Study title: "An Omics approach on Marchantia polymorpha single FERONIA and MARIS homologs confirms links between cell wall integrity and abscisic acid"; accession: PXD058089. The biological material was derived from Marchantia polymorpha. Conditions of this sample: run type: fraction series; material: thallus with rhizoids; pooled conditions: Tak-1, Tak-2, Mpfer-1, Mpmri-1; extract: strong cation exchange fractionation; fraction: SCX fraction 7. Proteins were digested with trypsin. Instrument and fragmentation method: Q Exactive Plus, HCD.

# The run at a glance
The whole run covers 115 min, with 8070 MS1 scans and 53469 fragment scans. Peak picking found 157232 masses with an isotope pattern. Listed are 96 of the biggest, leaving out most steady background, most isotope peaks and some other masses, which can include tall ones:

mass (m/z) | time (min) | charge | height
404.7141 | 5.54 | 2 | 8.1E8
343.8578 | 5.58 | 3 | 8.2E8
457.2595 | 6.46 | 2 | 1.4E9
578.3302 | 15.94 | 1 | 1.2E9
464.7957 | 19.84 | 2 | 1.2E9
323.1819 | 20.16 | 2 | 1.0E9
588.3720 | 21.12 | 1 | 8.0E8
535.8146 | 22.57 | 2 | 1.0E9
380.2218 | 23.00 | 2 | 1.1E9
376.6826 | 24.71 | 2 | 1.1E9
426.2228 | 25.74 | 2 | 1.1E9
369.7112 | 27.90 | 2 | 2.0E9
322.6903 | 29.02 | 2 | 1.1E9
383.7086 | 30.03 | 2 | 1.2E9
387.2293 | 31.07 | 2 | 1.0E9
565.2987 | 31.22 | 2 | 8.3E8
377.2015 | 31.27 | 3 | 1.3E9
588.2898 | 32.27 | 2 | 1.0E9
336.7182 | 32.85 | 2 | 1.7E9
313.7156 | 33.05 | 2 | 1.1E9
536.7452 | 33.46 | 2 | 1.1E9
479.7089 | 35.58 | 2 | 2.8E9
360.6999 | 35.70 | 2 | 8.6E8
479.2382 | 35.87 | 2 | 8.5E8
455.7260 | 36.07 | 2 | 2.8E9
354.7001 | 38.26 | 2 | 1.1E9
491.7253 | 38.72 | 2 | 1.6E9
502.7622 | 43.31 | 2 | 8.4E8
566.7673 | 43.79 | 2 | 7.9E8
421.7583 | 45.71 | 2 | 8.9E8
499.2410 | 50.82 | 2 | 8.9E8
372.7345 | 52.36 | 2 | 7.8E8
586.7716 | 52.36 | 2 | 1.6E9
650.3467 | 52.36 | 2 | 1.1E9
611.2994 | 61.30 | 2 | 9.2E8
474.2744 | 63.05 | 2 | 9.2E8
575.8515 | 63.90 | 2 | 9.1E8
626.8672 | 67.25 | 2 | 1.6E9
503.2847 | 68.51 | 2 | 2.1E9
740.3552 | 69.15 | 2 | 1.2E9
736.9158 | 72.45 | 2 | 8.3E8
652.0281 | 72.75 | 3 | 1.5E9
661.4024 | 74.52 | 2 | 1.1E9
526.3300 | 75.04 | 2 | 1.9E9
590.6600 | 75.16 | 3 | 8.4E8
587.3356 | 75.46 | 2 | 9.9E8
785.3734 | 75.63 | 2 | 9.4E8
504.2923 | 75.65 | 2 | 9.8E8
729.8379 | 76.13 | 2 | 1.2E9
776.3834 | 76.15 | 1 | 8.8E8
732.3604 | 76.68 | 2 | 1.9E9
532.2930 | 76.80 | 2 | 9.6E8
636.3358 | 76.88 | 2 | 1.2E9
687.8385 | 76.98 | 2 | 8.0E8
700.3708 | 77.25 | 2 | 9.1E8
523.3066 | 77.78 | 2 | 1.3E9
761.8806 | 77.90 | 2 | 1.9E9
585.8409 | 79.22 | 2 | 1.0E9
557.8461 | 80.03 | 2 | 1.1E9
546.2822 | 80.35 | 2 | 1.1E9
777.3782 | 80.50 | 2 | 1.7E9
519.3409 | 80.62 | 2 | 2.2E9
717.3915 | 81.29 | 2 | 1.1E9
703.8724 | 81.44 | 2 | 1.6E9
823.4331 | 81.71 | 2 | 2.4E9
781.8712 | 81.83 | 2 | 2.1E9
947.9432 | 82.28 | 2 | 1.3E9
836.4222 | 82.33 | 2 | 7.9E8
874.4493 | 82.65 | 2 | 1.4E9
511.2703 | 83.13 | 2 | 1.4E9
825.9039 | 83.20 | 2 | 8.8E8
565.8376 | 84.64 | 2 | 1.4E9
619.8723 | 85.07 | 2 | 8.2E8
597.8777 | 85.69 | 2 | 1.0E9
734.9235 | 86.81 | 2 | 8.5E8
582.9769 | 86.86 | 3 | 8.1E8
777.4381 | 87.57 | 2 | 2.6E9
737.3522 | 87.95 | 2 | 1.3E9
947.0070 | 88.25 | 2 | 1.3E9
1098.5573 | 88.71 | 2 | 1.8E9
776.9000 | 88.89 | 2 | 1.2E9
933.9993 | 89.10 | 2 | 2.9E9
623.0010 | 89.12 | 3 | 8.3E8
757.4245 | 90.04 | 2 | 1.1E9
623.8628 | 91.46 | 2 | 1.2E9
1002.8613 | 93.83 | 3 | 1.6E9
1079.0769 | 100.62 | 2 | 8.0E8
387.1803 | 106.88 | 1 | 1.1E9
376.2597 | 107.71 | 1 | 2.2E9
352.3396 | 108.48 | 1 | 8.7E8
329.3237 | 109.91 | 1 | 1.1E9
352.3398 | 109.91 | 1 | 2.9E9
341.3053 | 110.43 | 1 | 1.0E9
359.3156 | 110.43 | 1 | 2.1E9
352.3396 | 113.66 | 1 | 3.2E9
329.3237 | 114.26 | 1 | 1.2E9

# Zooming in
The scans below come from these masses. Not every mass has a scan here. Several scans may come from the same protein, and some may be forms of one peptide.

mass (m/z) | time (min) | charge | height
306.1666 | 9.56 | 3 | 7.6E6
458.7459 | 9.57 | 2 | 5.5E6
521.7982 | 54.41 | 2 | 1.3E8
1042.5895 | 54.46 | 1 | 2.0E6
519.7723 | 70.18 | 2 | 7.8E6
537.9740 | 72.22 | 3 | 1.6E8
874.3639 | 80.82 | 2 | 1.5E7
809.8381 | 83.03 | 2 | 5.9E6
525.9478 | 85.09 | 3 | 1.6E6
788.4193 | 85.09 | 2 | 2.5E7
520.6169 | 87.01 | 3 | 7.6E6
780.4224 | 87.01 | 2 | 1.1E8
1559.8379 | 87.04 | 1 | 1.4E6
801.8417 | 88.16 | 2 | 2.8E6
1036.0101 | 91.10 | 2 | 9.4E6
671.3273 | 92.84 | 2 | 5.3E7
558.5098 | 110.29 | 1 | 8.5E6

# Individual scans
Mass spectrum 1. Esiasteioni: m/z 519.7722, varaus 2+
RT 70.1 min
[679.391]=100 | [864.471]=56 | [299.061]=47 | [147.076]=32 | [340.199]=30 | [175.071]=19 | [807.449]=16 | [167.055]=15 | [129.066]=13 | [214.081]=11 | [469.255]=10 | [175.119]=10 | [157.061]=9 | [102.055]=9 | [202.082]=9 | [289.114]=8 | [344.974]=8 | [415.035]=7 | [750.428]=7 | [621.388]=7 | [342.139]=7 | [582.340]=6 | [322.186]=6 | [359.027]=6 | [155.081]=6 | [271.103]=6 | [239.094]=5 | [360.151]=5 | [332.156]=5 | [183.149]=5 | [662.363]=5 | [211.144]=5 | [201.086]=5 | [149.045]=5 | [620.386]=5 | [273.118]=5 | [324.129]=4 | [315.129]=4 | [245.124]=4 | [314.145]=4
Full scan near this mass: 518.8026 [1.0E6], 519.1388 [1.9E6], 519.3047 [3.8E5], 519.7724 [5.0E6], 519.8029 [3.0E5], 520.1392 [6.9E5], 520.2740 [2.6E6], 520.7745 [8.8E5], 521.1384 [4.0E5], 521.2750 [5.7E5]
Leading candidate: SSGGAPLFFR - 99%
Fragment annotation:
[679.391]=100 y5 | [864.471]=56 y8 | [299.061]=47 none | [147.076]=32 a2 | [340.199]=30 y5++ | [175.071]=19 b2 | [807.449]=16 y7 | [167.055]=15 none | [129.066]=13 internal GA | [214.081]=11 b3-H2O | [469.255]=10 y3 | [175.119]=10 y1 | [157.061]=9 b2-H2O | [102.055]=9 none | [202.082]=9 internal SGG | [289.114]=8 b4 | [344.974]=8 none | [415.035]=7 none | [750.428]=7 y6 | [621.388]=7 none | [342.139]=7 b5-H2O | [582.340]=6 y4 | [322.186]=6 y2 | [359.027]=6 none | [155.081]=6 none | [271.103]=6 b4-H2O | [239.094]=5 none | [360.151]=5 b5 | [332.156]=5 a5 | [183.149]=5 internal PL-CO | [662.363]=5 y5-NH3 | [211.144]=5 internal PL | [201.086]=5 none | [149.045]=5 none | [620.386]=5 none | [273.118]=5 internal SGGA | [324.129]=4 none | [315.129]=4 none | [245.124]=4 none | [314.145]=4 none

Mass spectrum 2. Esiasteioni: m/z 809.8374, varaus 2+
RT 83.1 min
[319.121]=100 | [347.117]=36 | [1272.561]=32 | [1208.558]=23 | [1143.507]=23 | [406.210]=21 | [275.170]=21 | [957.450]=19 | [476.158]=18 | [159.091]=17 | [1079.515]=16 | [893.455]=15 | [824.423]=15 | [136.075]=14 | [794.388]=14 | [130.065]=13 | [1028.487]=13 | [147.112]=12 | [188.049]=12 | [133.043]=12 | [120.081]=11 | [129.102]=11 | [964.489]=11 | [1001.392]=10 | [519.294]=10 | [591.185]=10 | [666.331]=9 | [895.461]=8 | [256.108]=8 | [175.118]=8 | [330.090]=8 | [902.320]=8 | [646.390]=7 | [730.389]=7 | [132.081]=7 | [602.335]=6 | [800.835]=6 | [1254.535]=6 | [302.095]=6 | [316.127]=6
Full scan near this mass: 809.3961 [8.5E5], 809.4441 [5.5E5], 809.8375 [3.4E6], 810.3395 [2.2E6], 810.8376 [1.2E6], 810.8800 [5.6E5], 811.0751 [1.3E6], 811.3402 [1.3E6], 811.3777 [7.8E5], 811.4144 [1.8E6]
Leading candidate: C(+57.02)WEDAYQM(+15.99)IMGAK - 99%
Fragment annotation:
[319.121]=100 a2 | [347.117]=36 b2 | [1272.561]=32 y11 | [1208.558]=23 y11-CH4SO | [1143.507]=23 y10 | [406.210]=21 y4 | [275.170]=21 y3 | [957.450]=19 y8 | [476.158]=18 b3 | [159.091]=17 imm. W | [1079.515]=16 y10-CH4SO | [893.455]=15 y8-CH4SO | [824.423]=15 none | [136.075]=14 imm. Y | [794.388]=14 y7 | [130.065]=13 none | [1028.487]=13 y9 | [147.112]=12 y1 | [188.049]=12 none | [133.043]=12 a1 | [120.081]=11 none | [129.102]=11 y1-H2O | [964.489]=11 y9-CH4SO | [1001.392]=10 none | [519.294]=10 y5 | [591.185]=10 b4 | [666.331]=9 y6 | [895.461]=8 none | [256.108]=8 none | [175.118]=8 none | [330.090]=8 none | [902.320]=8 none | [646.390]=7 none | [730.389]=7 y7-CH4SO | [132.081]=7 none | [602.335]=6 y6-CH4SO | [800.835]=6 precursor-H2O++ | [1254.535]=6 y11-H2O | [302.095]=6 none | [316.127]=6 internal WE

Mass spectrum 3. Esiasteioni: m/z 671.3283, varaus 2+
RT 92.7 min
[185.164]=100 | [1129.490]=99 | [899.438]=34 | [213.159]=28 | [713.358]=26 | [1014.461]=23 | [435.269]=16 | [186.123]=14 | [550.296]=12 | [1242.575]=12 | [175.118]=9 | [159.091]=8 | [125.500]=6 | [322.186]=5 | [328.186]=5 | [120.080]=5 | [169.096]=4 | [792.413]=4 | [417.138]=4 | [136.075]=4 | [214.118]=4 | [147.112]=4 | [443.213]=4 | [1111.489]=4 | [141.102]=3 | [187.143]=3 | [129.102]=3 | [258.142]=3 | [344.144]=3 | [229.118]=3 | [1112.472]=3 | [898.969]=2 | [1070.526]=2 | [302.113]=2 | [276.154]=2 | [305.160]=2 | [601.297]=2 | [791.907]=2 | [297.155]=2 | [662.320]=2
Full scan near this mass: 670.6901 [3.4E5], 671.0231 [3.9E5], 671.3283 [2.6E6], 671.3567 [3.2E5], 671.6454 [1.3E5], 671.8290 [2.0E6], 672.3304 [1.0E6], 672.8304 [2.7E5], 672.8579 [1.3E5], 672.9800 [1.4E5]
Leading candidate: VIDDWYDLFR - 99%
Fragment annotation:
[185.164]=100 a2 | [1129.490]=99 y8 | [899.438]=34 y6 | [213.159]=28 b2 | [713.358]=26 y5 | [1014.461]=23 y7 | [435.269]=16 y3 | [186.123]=14 none | [550.296]=12 y4 | [1242.575]=12 y9 | [175.118]=9 y1 | [159.091]=8 imm. W | [125.500]=6 none | [322.186]=5 y2 | [328.186]=5 b3 | [120.080]=5 imm. F | [169.096]=4 none | [792.413]=4 none | [417.138]=4 internal DDW | [136.075]=4 imm. Y | [214.118]=4 none | [147.112]=4 none | [443.213]=4 b4 | [1111.489]=4 y8-H2O | [141.102]=3 none | [187.143]=3 none | [129.102]=3 none | [258.142]=3 none | [344.144]=3 internal IDD | [229.118]=3 internal ID | [1112.472]=3 y8-NH3 | [898.969]=2 none | [1070.526]=2 none | [302.113]=2 internal DW | [276.154]=2 none | [305.160]=2 y2-NH3 | [601.297]=2 none | [791.907]=2 none | [297.155]=2 none | [662.320]=2 precursor-H2O++

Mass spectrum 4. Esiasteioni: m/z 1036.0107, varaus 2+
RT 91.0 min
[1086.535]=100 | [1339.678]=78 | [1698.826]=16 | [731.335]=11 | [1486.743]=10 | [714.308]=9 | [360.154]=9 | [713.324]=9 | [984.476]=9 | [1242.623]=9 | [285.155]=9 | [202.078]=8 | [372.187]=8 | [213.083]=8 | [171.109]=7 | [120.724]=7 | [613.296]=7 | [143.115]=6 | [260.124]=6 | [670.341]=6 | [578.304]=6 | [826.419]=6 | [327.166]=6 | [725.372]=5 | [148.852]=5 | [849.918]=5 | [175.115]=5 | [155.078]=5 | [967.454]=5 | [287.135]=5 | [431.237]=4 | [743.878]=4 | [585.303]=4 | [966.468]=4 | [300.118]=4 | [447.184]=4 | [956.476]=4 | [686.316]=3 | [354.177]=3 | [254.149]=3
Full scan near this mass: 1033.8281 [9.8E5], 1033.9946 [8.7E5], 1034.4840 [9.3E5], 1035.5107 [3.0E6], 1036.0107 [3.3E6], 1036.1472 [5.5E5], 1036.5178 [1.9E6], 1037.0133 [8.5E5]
Leading candidate: GINSPDFPGVPYTFFQQR isolated at M+1 - 99%
Fragment annotation:
[1086.535]=100 y8 | [1339.678]=78 y11 | [1698.826]=16 y14 | [731.335]=11 b7 | [1486.743]=10 y12 | [714.308]=9 b7-NH3 | [360.154]=9 internal PDF | [713.324]=9 b7-H2O | [984.476]=9 b10 | [1242.623]=9 y10 | [285.155]=9 b3 | [202.078]=8 none | [372.187]=8 b4 | [213.083]=8 none | [171.109]=7 none | [120.724]=7 none | [613.296]=7 internal PDFPGV | [143.115]=6 none | [260.124]=6 none | [670.341]=6 y11++ | [578.304]=6 y4 | [826.419]=6 y6 | [327.166]=6 none | [725.372]=5 y5 | [148.852]=5 none | [849.918]=5 y14++ | [175.115]=5 none | [155.078]=5 none | [967.454]=5 b10-NH3 | [287.135]=5 none | [431.237]=4 y3 | [743.878]=4 y12++ | [585.303]=4 none | [966.468]=4 b10-H2O | [300.118]=4 internal SPD | [447.184]=4 internal SPDF | [956.476]=4 a10 | [686.316]=3 none | [354.177]=3 b4-H2O | [254.149]=3 internal PGV

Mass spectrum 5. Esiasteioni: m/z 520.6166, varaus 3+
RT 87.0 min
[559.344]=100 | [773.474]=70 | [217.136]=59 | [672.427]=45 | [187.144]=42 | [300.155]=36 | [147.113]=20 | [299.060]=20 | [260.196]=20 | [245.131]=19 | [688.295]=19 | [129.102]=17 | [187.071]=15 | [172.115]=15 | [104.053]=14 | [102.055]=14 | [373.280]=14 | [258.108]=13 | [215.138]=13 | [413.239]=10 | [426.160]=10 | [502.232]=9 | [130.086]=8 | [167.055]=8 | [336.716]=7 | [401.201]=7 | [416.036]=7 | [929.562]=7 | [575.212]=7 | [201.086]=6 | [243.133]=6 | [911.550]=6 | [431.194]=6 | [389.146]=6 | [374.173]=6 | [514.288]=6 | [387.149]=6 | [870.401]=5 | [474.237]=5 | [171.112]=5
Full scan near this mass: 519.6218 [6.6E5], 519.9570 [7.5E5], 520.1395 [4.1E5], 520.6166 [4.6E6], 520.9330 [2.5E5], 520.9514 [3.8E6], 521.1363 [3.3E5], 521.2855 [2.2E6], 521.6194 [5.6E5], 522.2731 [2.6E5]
Leading candidate: MIEGAEGVTLGELLK - 99%
Fragment annotation:
[559.344]=100 y5 | [773.474]=70 y7 | [217.136]=59 a2 | [672.427]=45 y6 | [187.144]=42 y3++ | [300.155]=36 internal IEG | [147.113]=20 y1 | [299.060]=20 none | [260.196]=20 y2 | [245.131]=19 b2 | [688.295]=19 b7 | [129.102]=17 y1-H2O | [187.071]=15 internal EG | [172.115]=15 none | [104.053]=14 imm. M | [102.055]=14 imm. E | [373.280]=14 y3 | [258.108]=13 internal EGA | [215.138]=13 internal TL | [413.239]=10 internal LGEL | [426.160]=10 none | [502.232]=9 b5 | [130.086]=8 y1-NH3 | [167.055]=8 none | [336.716]=7 y6++ | [401.201]=7 internal TLGE | [416.036]=7 none | [929.562]=7 y9 | [575.212]=7 none | [201.086]=6 internal AE | [243.133]=6 internal IE | [911.550]=6 y9-H2O | [431.194]=6 b4 | [389.146]=6 none | [374.173]=6 b3 | [514.288]=6 none | [387.149]=6 internal EGAE | [870.401]=5 b9-H2O | [474.237]=5 a5 | [171.112]=5 internal LG

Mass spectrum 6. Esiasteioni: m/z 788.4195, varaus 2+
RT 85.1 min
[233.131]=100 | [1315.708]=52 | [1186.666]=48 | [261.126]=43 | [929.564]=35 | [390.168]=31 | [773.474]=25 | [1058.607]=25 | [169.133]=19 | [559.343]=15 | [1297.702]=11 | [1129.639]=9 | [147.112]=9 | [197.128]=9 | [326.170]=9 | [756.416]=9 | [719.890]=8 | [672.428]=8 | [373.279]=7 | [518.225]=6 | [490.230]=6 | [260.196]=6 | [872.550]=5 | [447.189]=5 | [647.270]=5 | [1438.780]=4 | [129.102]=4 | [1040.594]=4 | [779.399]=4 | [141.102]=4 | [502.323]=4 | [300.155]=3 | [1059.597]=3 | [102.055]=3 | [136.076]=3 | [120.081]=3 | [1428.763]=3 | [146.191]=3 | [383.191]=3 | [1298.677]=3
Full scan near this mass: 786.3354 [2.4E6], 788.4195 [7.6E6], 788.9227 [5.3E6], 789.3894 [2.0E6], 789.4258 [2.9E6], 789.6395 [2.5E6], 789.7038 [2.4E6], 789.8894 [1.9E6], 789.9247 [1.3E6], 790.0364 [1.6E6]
Compared with scan 5, this peptide measures about 16.00 Da heavier. Recurring here: that scan's y1, y2, y3, y5, y6, y7 and y9. Moved by the same mass: scan 5's b2 to 261.13, b3 to 390.17, b4 to 447.19, b5 to 518.23.
Leading candidate: M(+15.99)IEGAEGVTLGELLK - 99%
Fragment annotation:
[233.131]=100 a2 | [1315.708]=52 y13 | [1186.666]=48 y12 | [261.126]=43 b2 | [929.564]=35 y9 | [390.168]=31 b3 | [773.474]=25 y7 | [1058.607]=25 y10 | [169.133]=19 none | [559.343]=15 y5 | [1297.702]=11 y13-H2O | [1129.639]=9 y11 | [147.112]=9 y1 | [197.128]=9 b2-CH4SO | [326.170]=9 b3-CH4SO | [756.416]=9 precursor-CH4SO++ | [719.890]=8 none | [672.428]=8 y6 | [373.279]=7 y3 | [518.225]=6 b5 | [490.230]=6 a5 | [260.196]=6 y2 | [872.550]=5 y8 | [447.189]=5 b4 | [647.270]=5 b6 | [1438.780]=4 none | [129.102]=4 y1-H2O | [1040.594]=4 y10-H2O | [779.399]=4 none | [141.102]=4 none | [502.323]=4 y4 | [300.155]=3 internal IEG | [1059.597]=3 none | [102.055]=3 imm. E | [136.076]=3 none | [120.081]=3 none | [1428.763]=3 none | [146.191]=3 none | [383.191]=3 b4-CH4SO | [1298.677]=3 y13-NH3

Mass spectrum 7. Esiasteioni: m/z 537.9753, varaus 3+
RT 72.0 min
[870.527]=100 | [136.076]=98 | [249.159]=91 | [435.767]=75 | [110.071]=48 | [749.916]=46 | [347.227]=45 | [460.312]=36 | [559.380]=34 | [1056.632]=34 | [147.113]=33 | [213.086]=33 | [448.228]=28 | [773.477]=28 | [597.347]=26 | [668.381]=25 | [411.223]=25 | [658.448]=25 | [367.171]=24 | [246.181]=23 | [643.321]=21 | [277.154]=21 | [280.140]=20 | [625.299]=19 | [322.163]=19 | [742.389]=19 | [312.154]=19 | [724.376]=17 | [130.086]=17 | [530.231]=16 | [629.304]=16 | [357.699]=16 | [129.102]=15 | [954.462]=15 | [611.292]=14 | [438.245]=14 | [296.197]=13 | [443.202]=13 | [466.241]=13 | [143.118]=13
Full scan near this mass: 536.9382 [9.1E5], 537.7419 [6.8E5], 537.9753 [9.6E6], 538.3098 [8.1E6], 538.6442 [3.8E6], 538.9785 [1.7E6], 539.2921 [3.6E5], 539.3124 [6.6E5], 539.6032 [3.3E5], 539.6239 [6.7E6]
Leading candidate: IYAAHSVPDVVITVK - 99%
Fragment annotation:
[870.527]=100 y8 | [136.076]=98 imm. Y | [249.159]=91 a2 | [435.767]=75 y8++ | [110.071]=48 imm. H | [749.916]=46 y14++ | [347.227]=45 y3 | [460.312]=36 y4 | [559.380]=34 y5 | [1056.632]=34 y10 | [147.113]=33 y1 | [213.086]=33 internal PD | [448.228]=28 none | [773.477]=28 y7 | [597.347]=26 y11++ | [668.381]=25 y13++ | [411.223]=25 b8-H2O++ | [658.448]=25 y6 | [367.171]=24 internal AAHS | [246.181]=23 y2 | [643.321]=21 b6 | [277.154]=21 b2 | [280.140]=20 internal AAH | [625.299]=19 none | [322.163]=19 b6++ | [742.389]=19 b7 | [312.154]=19 internal VPD | [724.376]=17 b7-H2O | [130.086]=17 y1-NH3 | [530.231]=16 none | [629.304]=16 none | [357.699]=16 none | [129.102]=15 y1-H2O | [954.462]=15 b9 | [611.292]=14 none | [438.245]=14 none | [296.197]=13 none | [443.202]=13 internal YAAH | [466.241]=13 none | [143.118]=13 none

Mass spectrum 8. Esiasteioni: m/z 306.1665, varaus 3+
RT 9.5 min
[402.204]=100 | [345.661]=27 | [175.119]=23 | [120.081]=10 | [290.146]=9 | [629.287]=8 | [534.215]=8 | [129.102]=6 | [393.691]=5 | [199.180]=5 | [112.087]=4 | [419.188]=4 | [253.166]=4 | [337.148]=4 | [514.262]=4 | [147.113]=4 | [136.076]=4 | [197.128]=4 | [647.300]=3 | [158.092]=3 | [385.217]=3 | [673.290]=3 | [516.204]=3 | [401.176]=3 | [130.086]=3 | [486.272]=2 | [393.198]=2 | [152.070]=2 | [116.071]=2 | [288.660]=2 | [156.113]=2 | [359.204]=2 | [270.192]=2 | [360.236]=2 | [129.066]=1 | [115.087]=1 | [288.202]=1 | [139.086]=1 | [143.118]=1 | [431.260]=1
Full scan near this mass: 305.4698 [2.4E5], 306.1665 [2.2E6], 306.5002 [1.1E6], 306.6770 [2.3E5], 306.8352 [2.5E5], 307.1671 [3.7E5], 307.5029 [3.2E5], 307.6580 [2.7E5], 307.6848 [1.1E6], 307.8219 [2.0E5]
Leading candidate: LIRDEDR - 99%
Fragment annotation:
[402.204]=100 y6++ | [345.661]=27 y5++ | [175.119]=23 y1 | [120.081]=10 none | [290.146]=9 y2 | [629.287]=8 none | [534.215]=8 y4 | [129.102]=6 none | [393.691]=5 y6-NH3++ | [199.180]=5 a2 | [112.087]=4 imm. R-NH3 | [419.188]=4 y3 | [253.166]=4 none | [337.148]=4 y5-NH3++ | [514.262]=4 internal IRDE | [147.113]=4 none | [136.076]=4 none | [197.128]=4 none | [647.300]=3 none | [158.092]=3 y1-NH3 | [385.217]=3 internal IRD | [673.290]=3 y5-NH3 | [516.204]=3 y4-H2O | [401.176]=3 y3-H2O | [130.086]=3 none | [486.272]=2 none | [393.198]=2 y6-H2O++ | [152.070]=2 none | [116.071]=2 none | [288.660]=2 none | [156.113]=2 none | [359.204]=2 none | [270.192]=2 internal IR | [360.236]=2 none | [129.066]=1 none | [115.087]=1 none | [288.202]=1 none | [139.086]=1 none | [143.118]=1 none | [431.260]=1 none

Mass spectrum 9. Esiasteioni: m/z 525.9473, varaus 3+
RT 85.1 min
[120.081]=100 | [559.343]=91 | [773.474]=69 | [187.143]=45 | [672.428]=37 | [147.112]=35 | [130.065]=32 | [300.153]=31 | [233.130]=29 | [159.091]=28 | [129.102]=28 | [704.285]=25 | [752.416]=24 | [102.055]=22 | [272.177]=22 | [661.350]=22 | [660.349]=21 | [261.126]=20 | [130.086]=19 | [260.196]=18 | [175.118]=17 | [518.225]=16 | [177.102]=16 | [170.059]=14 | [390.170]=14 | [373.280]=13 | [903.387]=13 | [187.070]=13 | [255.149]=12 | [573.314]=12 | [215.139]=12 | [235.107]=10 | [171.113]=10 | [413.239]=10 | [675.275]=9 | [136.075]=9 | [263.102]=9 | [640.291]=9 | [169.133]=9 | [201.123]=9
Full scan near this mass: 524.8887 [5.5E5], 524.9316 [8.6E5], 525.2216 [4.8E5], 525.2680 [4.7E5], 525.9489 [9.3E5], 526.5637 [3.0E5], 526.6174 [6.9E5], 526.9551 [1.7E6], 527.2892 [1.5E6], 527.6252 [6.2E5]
Same neutral mass as scan 6, in a different charge state and at about the same time. Recurring here: that scan's b3, b5, y1, y2, y3, y5, y6 and y7.
Leading candidate: M(+15.99)IEGAEGVTLGELLK - 99%
Fragment annotation:
[120.081]=100 none | [559.343]=91 y5 | [773.474]=69 y7 | [187.143]=45 y3++ | [672.428]=37 y6 | [147.112]=35 y1 | [130.065]=32 none | [300.153]=31 internal IEG | [233.130]=29 a2 | [159.091]=28 none | [129.102]=28 y1-H2O | [704.285]=25 b7 | [752.416]=24 none | [102.055]=22 imm. E | [272.177]=22 none | [661.350]=22 none | [660.349]=21 none | [261.126]=20 b2 | [130.086]=19 y1-NH3 | [260.196]=18 y2 | [175.118]=17 none | [518.225]=16 b5 | [177.102]=16 none | [170.059]=14 none | [390.170]=14 b3 | [373.280]=13 y3 | [903.387]=13 none | [187.070]=13 internal EG | [255.149]=12 none | [573.314]=12 none | [215.139]=12 internal TL | [235.107]=10 none | [171.113]=10 internal LG | [413.239]=10 internal LGEL | [675.275]=9 none | [136.075]=9 none | [263.102]=9 none | [640.291]=9 b7-CH4SO | [169.133]=9 none | [201.123]=9 internal VT

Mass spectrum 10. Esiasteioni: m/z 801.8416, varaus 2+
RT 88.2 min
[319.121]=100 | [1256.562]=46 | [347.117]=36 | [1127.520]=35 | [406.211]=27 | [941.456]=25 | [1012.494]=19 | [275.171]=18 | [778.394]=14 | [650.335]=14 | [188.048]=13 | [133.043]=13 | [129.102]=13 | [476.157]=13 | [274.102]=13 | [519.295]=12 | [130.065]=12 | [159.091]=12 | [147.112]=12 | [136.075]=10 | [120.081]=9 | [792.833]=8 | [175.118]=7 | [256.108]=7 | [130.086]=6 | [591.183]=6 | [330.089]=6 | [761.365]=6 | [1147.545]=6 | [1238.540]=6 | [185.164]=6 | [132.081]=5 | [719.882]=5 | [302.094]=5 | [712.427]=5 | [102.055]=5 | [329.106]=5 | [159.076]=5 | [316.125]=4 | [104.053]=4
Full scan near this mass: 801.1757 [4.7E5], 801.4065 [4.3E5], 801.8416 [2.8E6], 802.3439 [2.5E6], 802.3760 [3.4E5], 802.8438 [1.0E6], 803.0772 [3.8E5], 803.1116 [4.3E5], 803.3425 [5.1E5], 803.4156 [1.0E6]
Compared with scan 2, the neutral mass is about 15.99 Da lighter. Shared peaks include scan 2's b2, b3, b4, y1, y3, y4 and y5. Shifted by that mass: that scan's y6 to 650.34, y7 to 778.39, y8 to 941.46, y9 to 1012.49, y10 to 1127.52.
Leading candidate: C(+57.02)WEDAYQMIMGAK - 99%
Fragment annotation:
[319.121]=100 a2 | [1256.562]=46 y11 | [347.117]=36 b2 | [1127.520]=35 y10 | [406.211]=27 y4 | [941.456]=25 y8 | [1012.494]=19 y9 | [275.171]=18 y3 | [778.394]=14 y7 | [650.335]=14 y6 | [188.048]=13 none | [133.043]=13 a1 | [129.102]=13 y1-H2O | [476.157]=13 b3 | [274.102]=13 none | [519.295]=12 y5 | [130.065]=12 none | [159.091]=12 imm. W | [147.112]=12 y1 | [136.075]=10 imm. Y | [120.081]=9 none | [792.833]=8 precursor-H2O++ | [175.118]=7 none | [256.108]=7 none | [130.086]=6 y1-NH3 | [591.183]=6 b4 | [330.089]=6 none | [761.365]=6 y7-NH3 | [1147.545]=6 none | [1238.540]=6 none | [185.164]=6 none | [132.081]=5 none | [719.882]=5 none | [302.094]=5 none | [712.427]=5 none | [102.055]=5 imm. E | [329.106]=5 b2-H2O | [159.076]=5 none | [316.125]=4 none | [104.053]=4 imm. M

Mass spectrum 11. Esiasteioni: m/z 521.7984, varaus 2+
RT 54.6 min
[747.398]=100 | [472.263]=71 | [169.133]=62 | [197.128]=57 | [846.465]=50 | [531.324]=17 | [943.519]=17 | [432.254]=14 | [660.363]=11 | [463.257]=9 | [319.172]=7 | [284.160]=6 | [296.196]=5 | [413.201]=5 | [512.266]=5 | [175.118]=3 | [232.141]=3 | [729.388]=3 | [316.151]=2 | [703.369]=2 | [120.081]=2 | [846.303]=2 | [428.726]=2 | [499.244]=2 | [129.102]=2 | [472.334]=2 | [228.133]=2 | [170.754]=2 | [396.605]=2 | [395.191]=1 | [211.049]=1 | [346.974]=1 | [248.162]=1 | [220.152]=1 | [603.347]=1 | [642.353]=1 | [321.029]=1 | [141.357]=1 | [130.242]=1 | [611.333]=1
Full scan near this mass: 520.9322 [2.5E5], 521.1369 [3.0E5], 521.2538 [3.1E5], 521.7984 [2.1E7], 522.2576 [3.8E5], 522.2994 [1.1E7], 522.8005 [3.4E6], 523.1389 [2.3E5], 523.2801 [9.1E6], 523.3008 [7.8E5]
Leading candidate: VPVSEVLSGR - 99%
Fragment annotation:
[747.398]=100 y7 | [472.263]=71 y9++ | [169.133]=62 a2 | [197.128]=57 b2 | [846.465]=50 y8 | [531.324]=17 y5 | [943.519]=17 y9 | [432.254]=14 y4 | [660.363]=11 y6 | [463.257]=9 y9-H2O++ | [319.172]=7 y3 | [284.160]=6 internal PVS | [296.196]=5 b3 | [413.201]=5 internal PVSE | [512.266]=5 b5 | [175.118]=3 y1 | [232.141]=3 y2 | [729.388]=3 y7-H2O | [316.151]=2 internal VSE | [703.369]=2 none | [120.081]=2 none | [846.303]=2 none | [428.726]=2 none | [499.244]=2 none | [129.102]=2 none | [472.334]=2 none | [228.133]=2 none | [170.754]=2 none | [396.605]=2 none | [395.191]=1 none | [211.049]=1 none | [346.974]=1 none | [248.162]=1 none | [220.152]=1 none | [603.347]=1 none | [642.353]=1 y6-H2O | [321.029]=1 none | [141.357]=1 none | [130.242]=1 none | [611.333]=1 b6

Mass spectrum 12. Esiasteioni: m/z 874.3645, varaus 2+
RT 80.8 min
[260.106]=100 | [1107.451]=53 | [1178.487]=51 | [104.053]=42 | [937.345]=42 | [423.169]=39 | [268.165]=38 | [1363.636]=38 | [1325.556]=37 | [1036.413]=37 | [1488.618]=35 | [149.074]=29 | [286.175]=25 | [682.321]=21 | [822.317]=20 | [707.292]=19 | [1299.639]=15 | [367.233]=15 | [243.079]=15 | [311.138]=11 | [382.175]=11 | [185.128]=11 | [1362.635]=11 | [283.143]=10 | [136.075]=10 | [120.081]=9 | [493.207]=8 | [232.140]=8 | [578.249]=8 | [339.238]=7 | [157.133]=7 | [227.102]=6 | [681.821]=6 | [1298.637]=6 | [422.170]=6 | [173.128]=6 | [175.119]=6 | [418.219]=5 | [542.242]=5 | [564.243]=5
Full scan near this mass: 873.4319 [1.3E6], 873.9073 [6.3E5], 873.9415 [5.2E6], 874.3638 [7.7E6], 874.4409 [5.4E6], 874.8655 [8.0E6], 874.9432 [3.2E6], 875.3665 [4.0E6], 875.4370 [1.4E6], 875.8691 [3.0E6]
Leading candidate: MQYFAAVDDEC(+57.02)WGR - 99%
Fragment annotation:
[260.106]=100 b2 | [1107.451]=53 y9 | [1178.487]=51 y10 | [104.053]=42 imm. M | [937.345]=42 y7 | [423.169]=39 b3 | [268.165]=38 none | [1363.636]=38 none | [1325.556]=37 y11 | [1036.413]=37 y8 | [1488.618]=35 y12 | [149.074]=29 none | [286.175]=25 none | [682.321]=21 none | [822.317]=20 y6 | [707.292]=19 y5 | [1299.639]=15 none | [367.233]=15 none | [243.079]=15 b2-NH3 | [311.138]=11 internal YF | [382.175]=11 internal YFA | [185.128]=11 none | [1362.635]=11 none | [283.143]=10 internal YF-CO | [136.075]=10 imm. Y | [120.081]=9 imm. F | [493.207]=8 none | [232.140]=8 y2 | [578.249]=8 y4 | [339.238]=7 none | [157.133]=7 none | [227.102]=6 none | [681.821]=6 none | [1298.637]=6 none | [422.170]=6 none | [173.128]=6 none | [175.119]=6 y1 | [418.219]=5 y3 | [542.242]=5 none | [564.243]=5 none

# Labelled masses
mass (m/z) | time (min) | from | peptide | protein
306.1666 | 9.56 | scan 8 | LIRDEDR | Phospholipase D (A0AAF6AZG3)
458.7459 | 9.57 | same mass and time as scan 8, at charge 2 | LIRDEDR | Phospholipase D (A0AAF6AZG3)
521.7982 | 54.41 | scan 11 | VPVSEVLSGR | Phospholipase D (A0AAF6AZG3)
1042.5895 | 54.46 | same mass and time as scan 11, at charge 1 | VPVSEVLSGR | Phospholipase D (A0AAF6AZG3)
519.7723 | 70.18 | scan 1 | SSGGAPLFFR | Phospholipase D (A0AAF6AZG3)
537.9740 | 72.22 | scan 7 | IYAAHSVPDVVITVK | Phospholipase D (A0AAF6AZG3)
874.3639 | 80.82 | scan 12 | MQYFAAVDDEC(+57.02)WGR | Phospholipase D (A0AAF6AZG3)
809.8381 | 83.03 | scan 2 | C(+57.02)WEDAYQM(+15.99)IMGAK | Phospholipase D (A0AAF6AZG3)
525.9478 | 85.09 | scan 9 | M(+15.99)IEGAEGVTLGELLK | Phospholipase D (A0AAF6AZG3)
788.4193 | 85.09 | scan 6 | M(+15.99)IEGAEGVTLGELLK | Phospholipase D (A0AAF6AZG3)
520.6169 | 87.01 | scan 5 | MIEGAEGVTLGELLK | Phospholipase D (A0AAF6AZG3)
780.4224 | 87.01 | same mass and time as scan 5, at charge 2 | MIEGAEGVTLGELLK | Phospholipase D (A0AAF6AZG3)
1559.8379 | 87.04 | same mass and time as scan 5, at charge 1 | MIEGAEGVTLGELLK | Phospholipase D (A0AAF6AZG3)
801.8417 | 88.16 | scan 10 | C(+57.02)WEDAYQMIMGAK | Phospholipase D (A0AAF6AZG3)
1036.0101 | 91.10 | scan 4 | GINSPDFPGVPYTFFQQR isolated at M+1 | Phospholipase D (A0AAF6AZG3)
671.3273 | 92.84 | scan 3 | VIDDWYDLFR | Phospholipase D (A0AAF6AZG3)
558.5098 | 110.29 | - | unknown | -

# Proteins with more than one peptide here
- Scans 1, 2, 3, 4, 5, 6, 7, 8, 9, 10, 11 and 12: 9 peptides of Phospholipase D (Mp_3g10710, A0AAF6AZG3). These scans cover residues 26-35, 86-100, 115-134, 151-182, 215-227 and 243-264 of its 812 residues.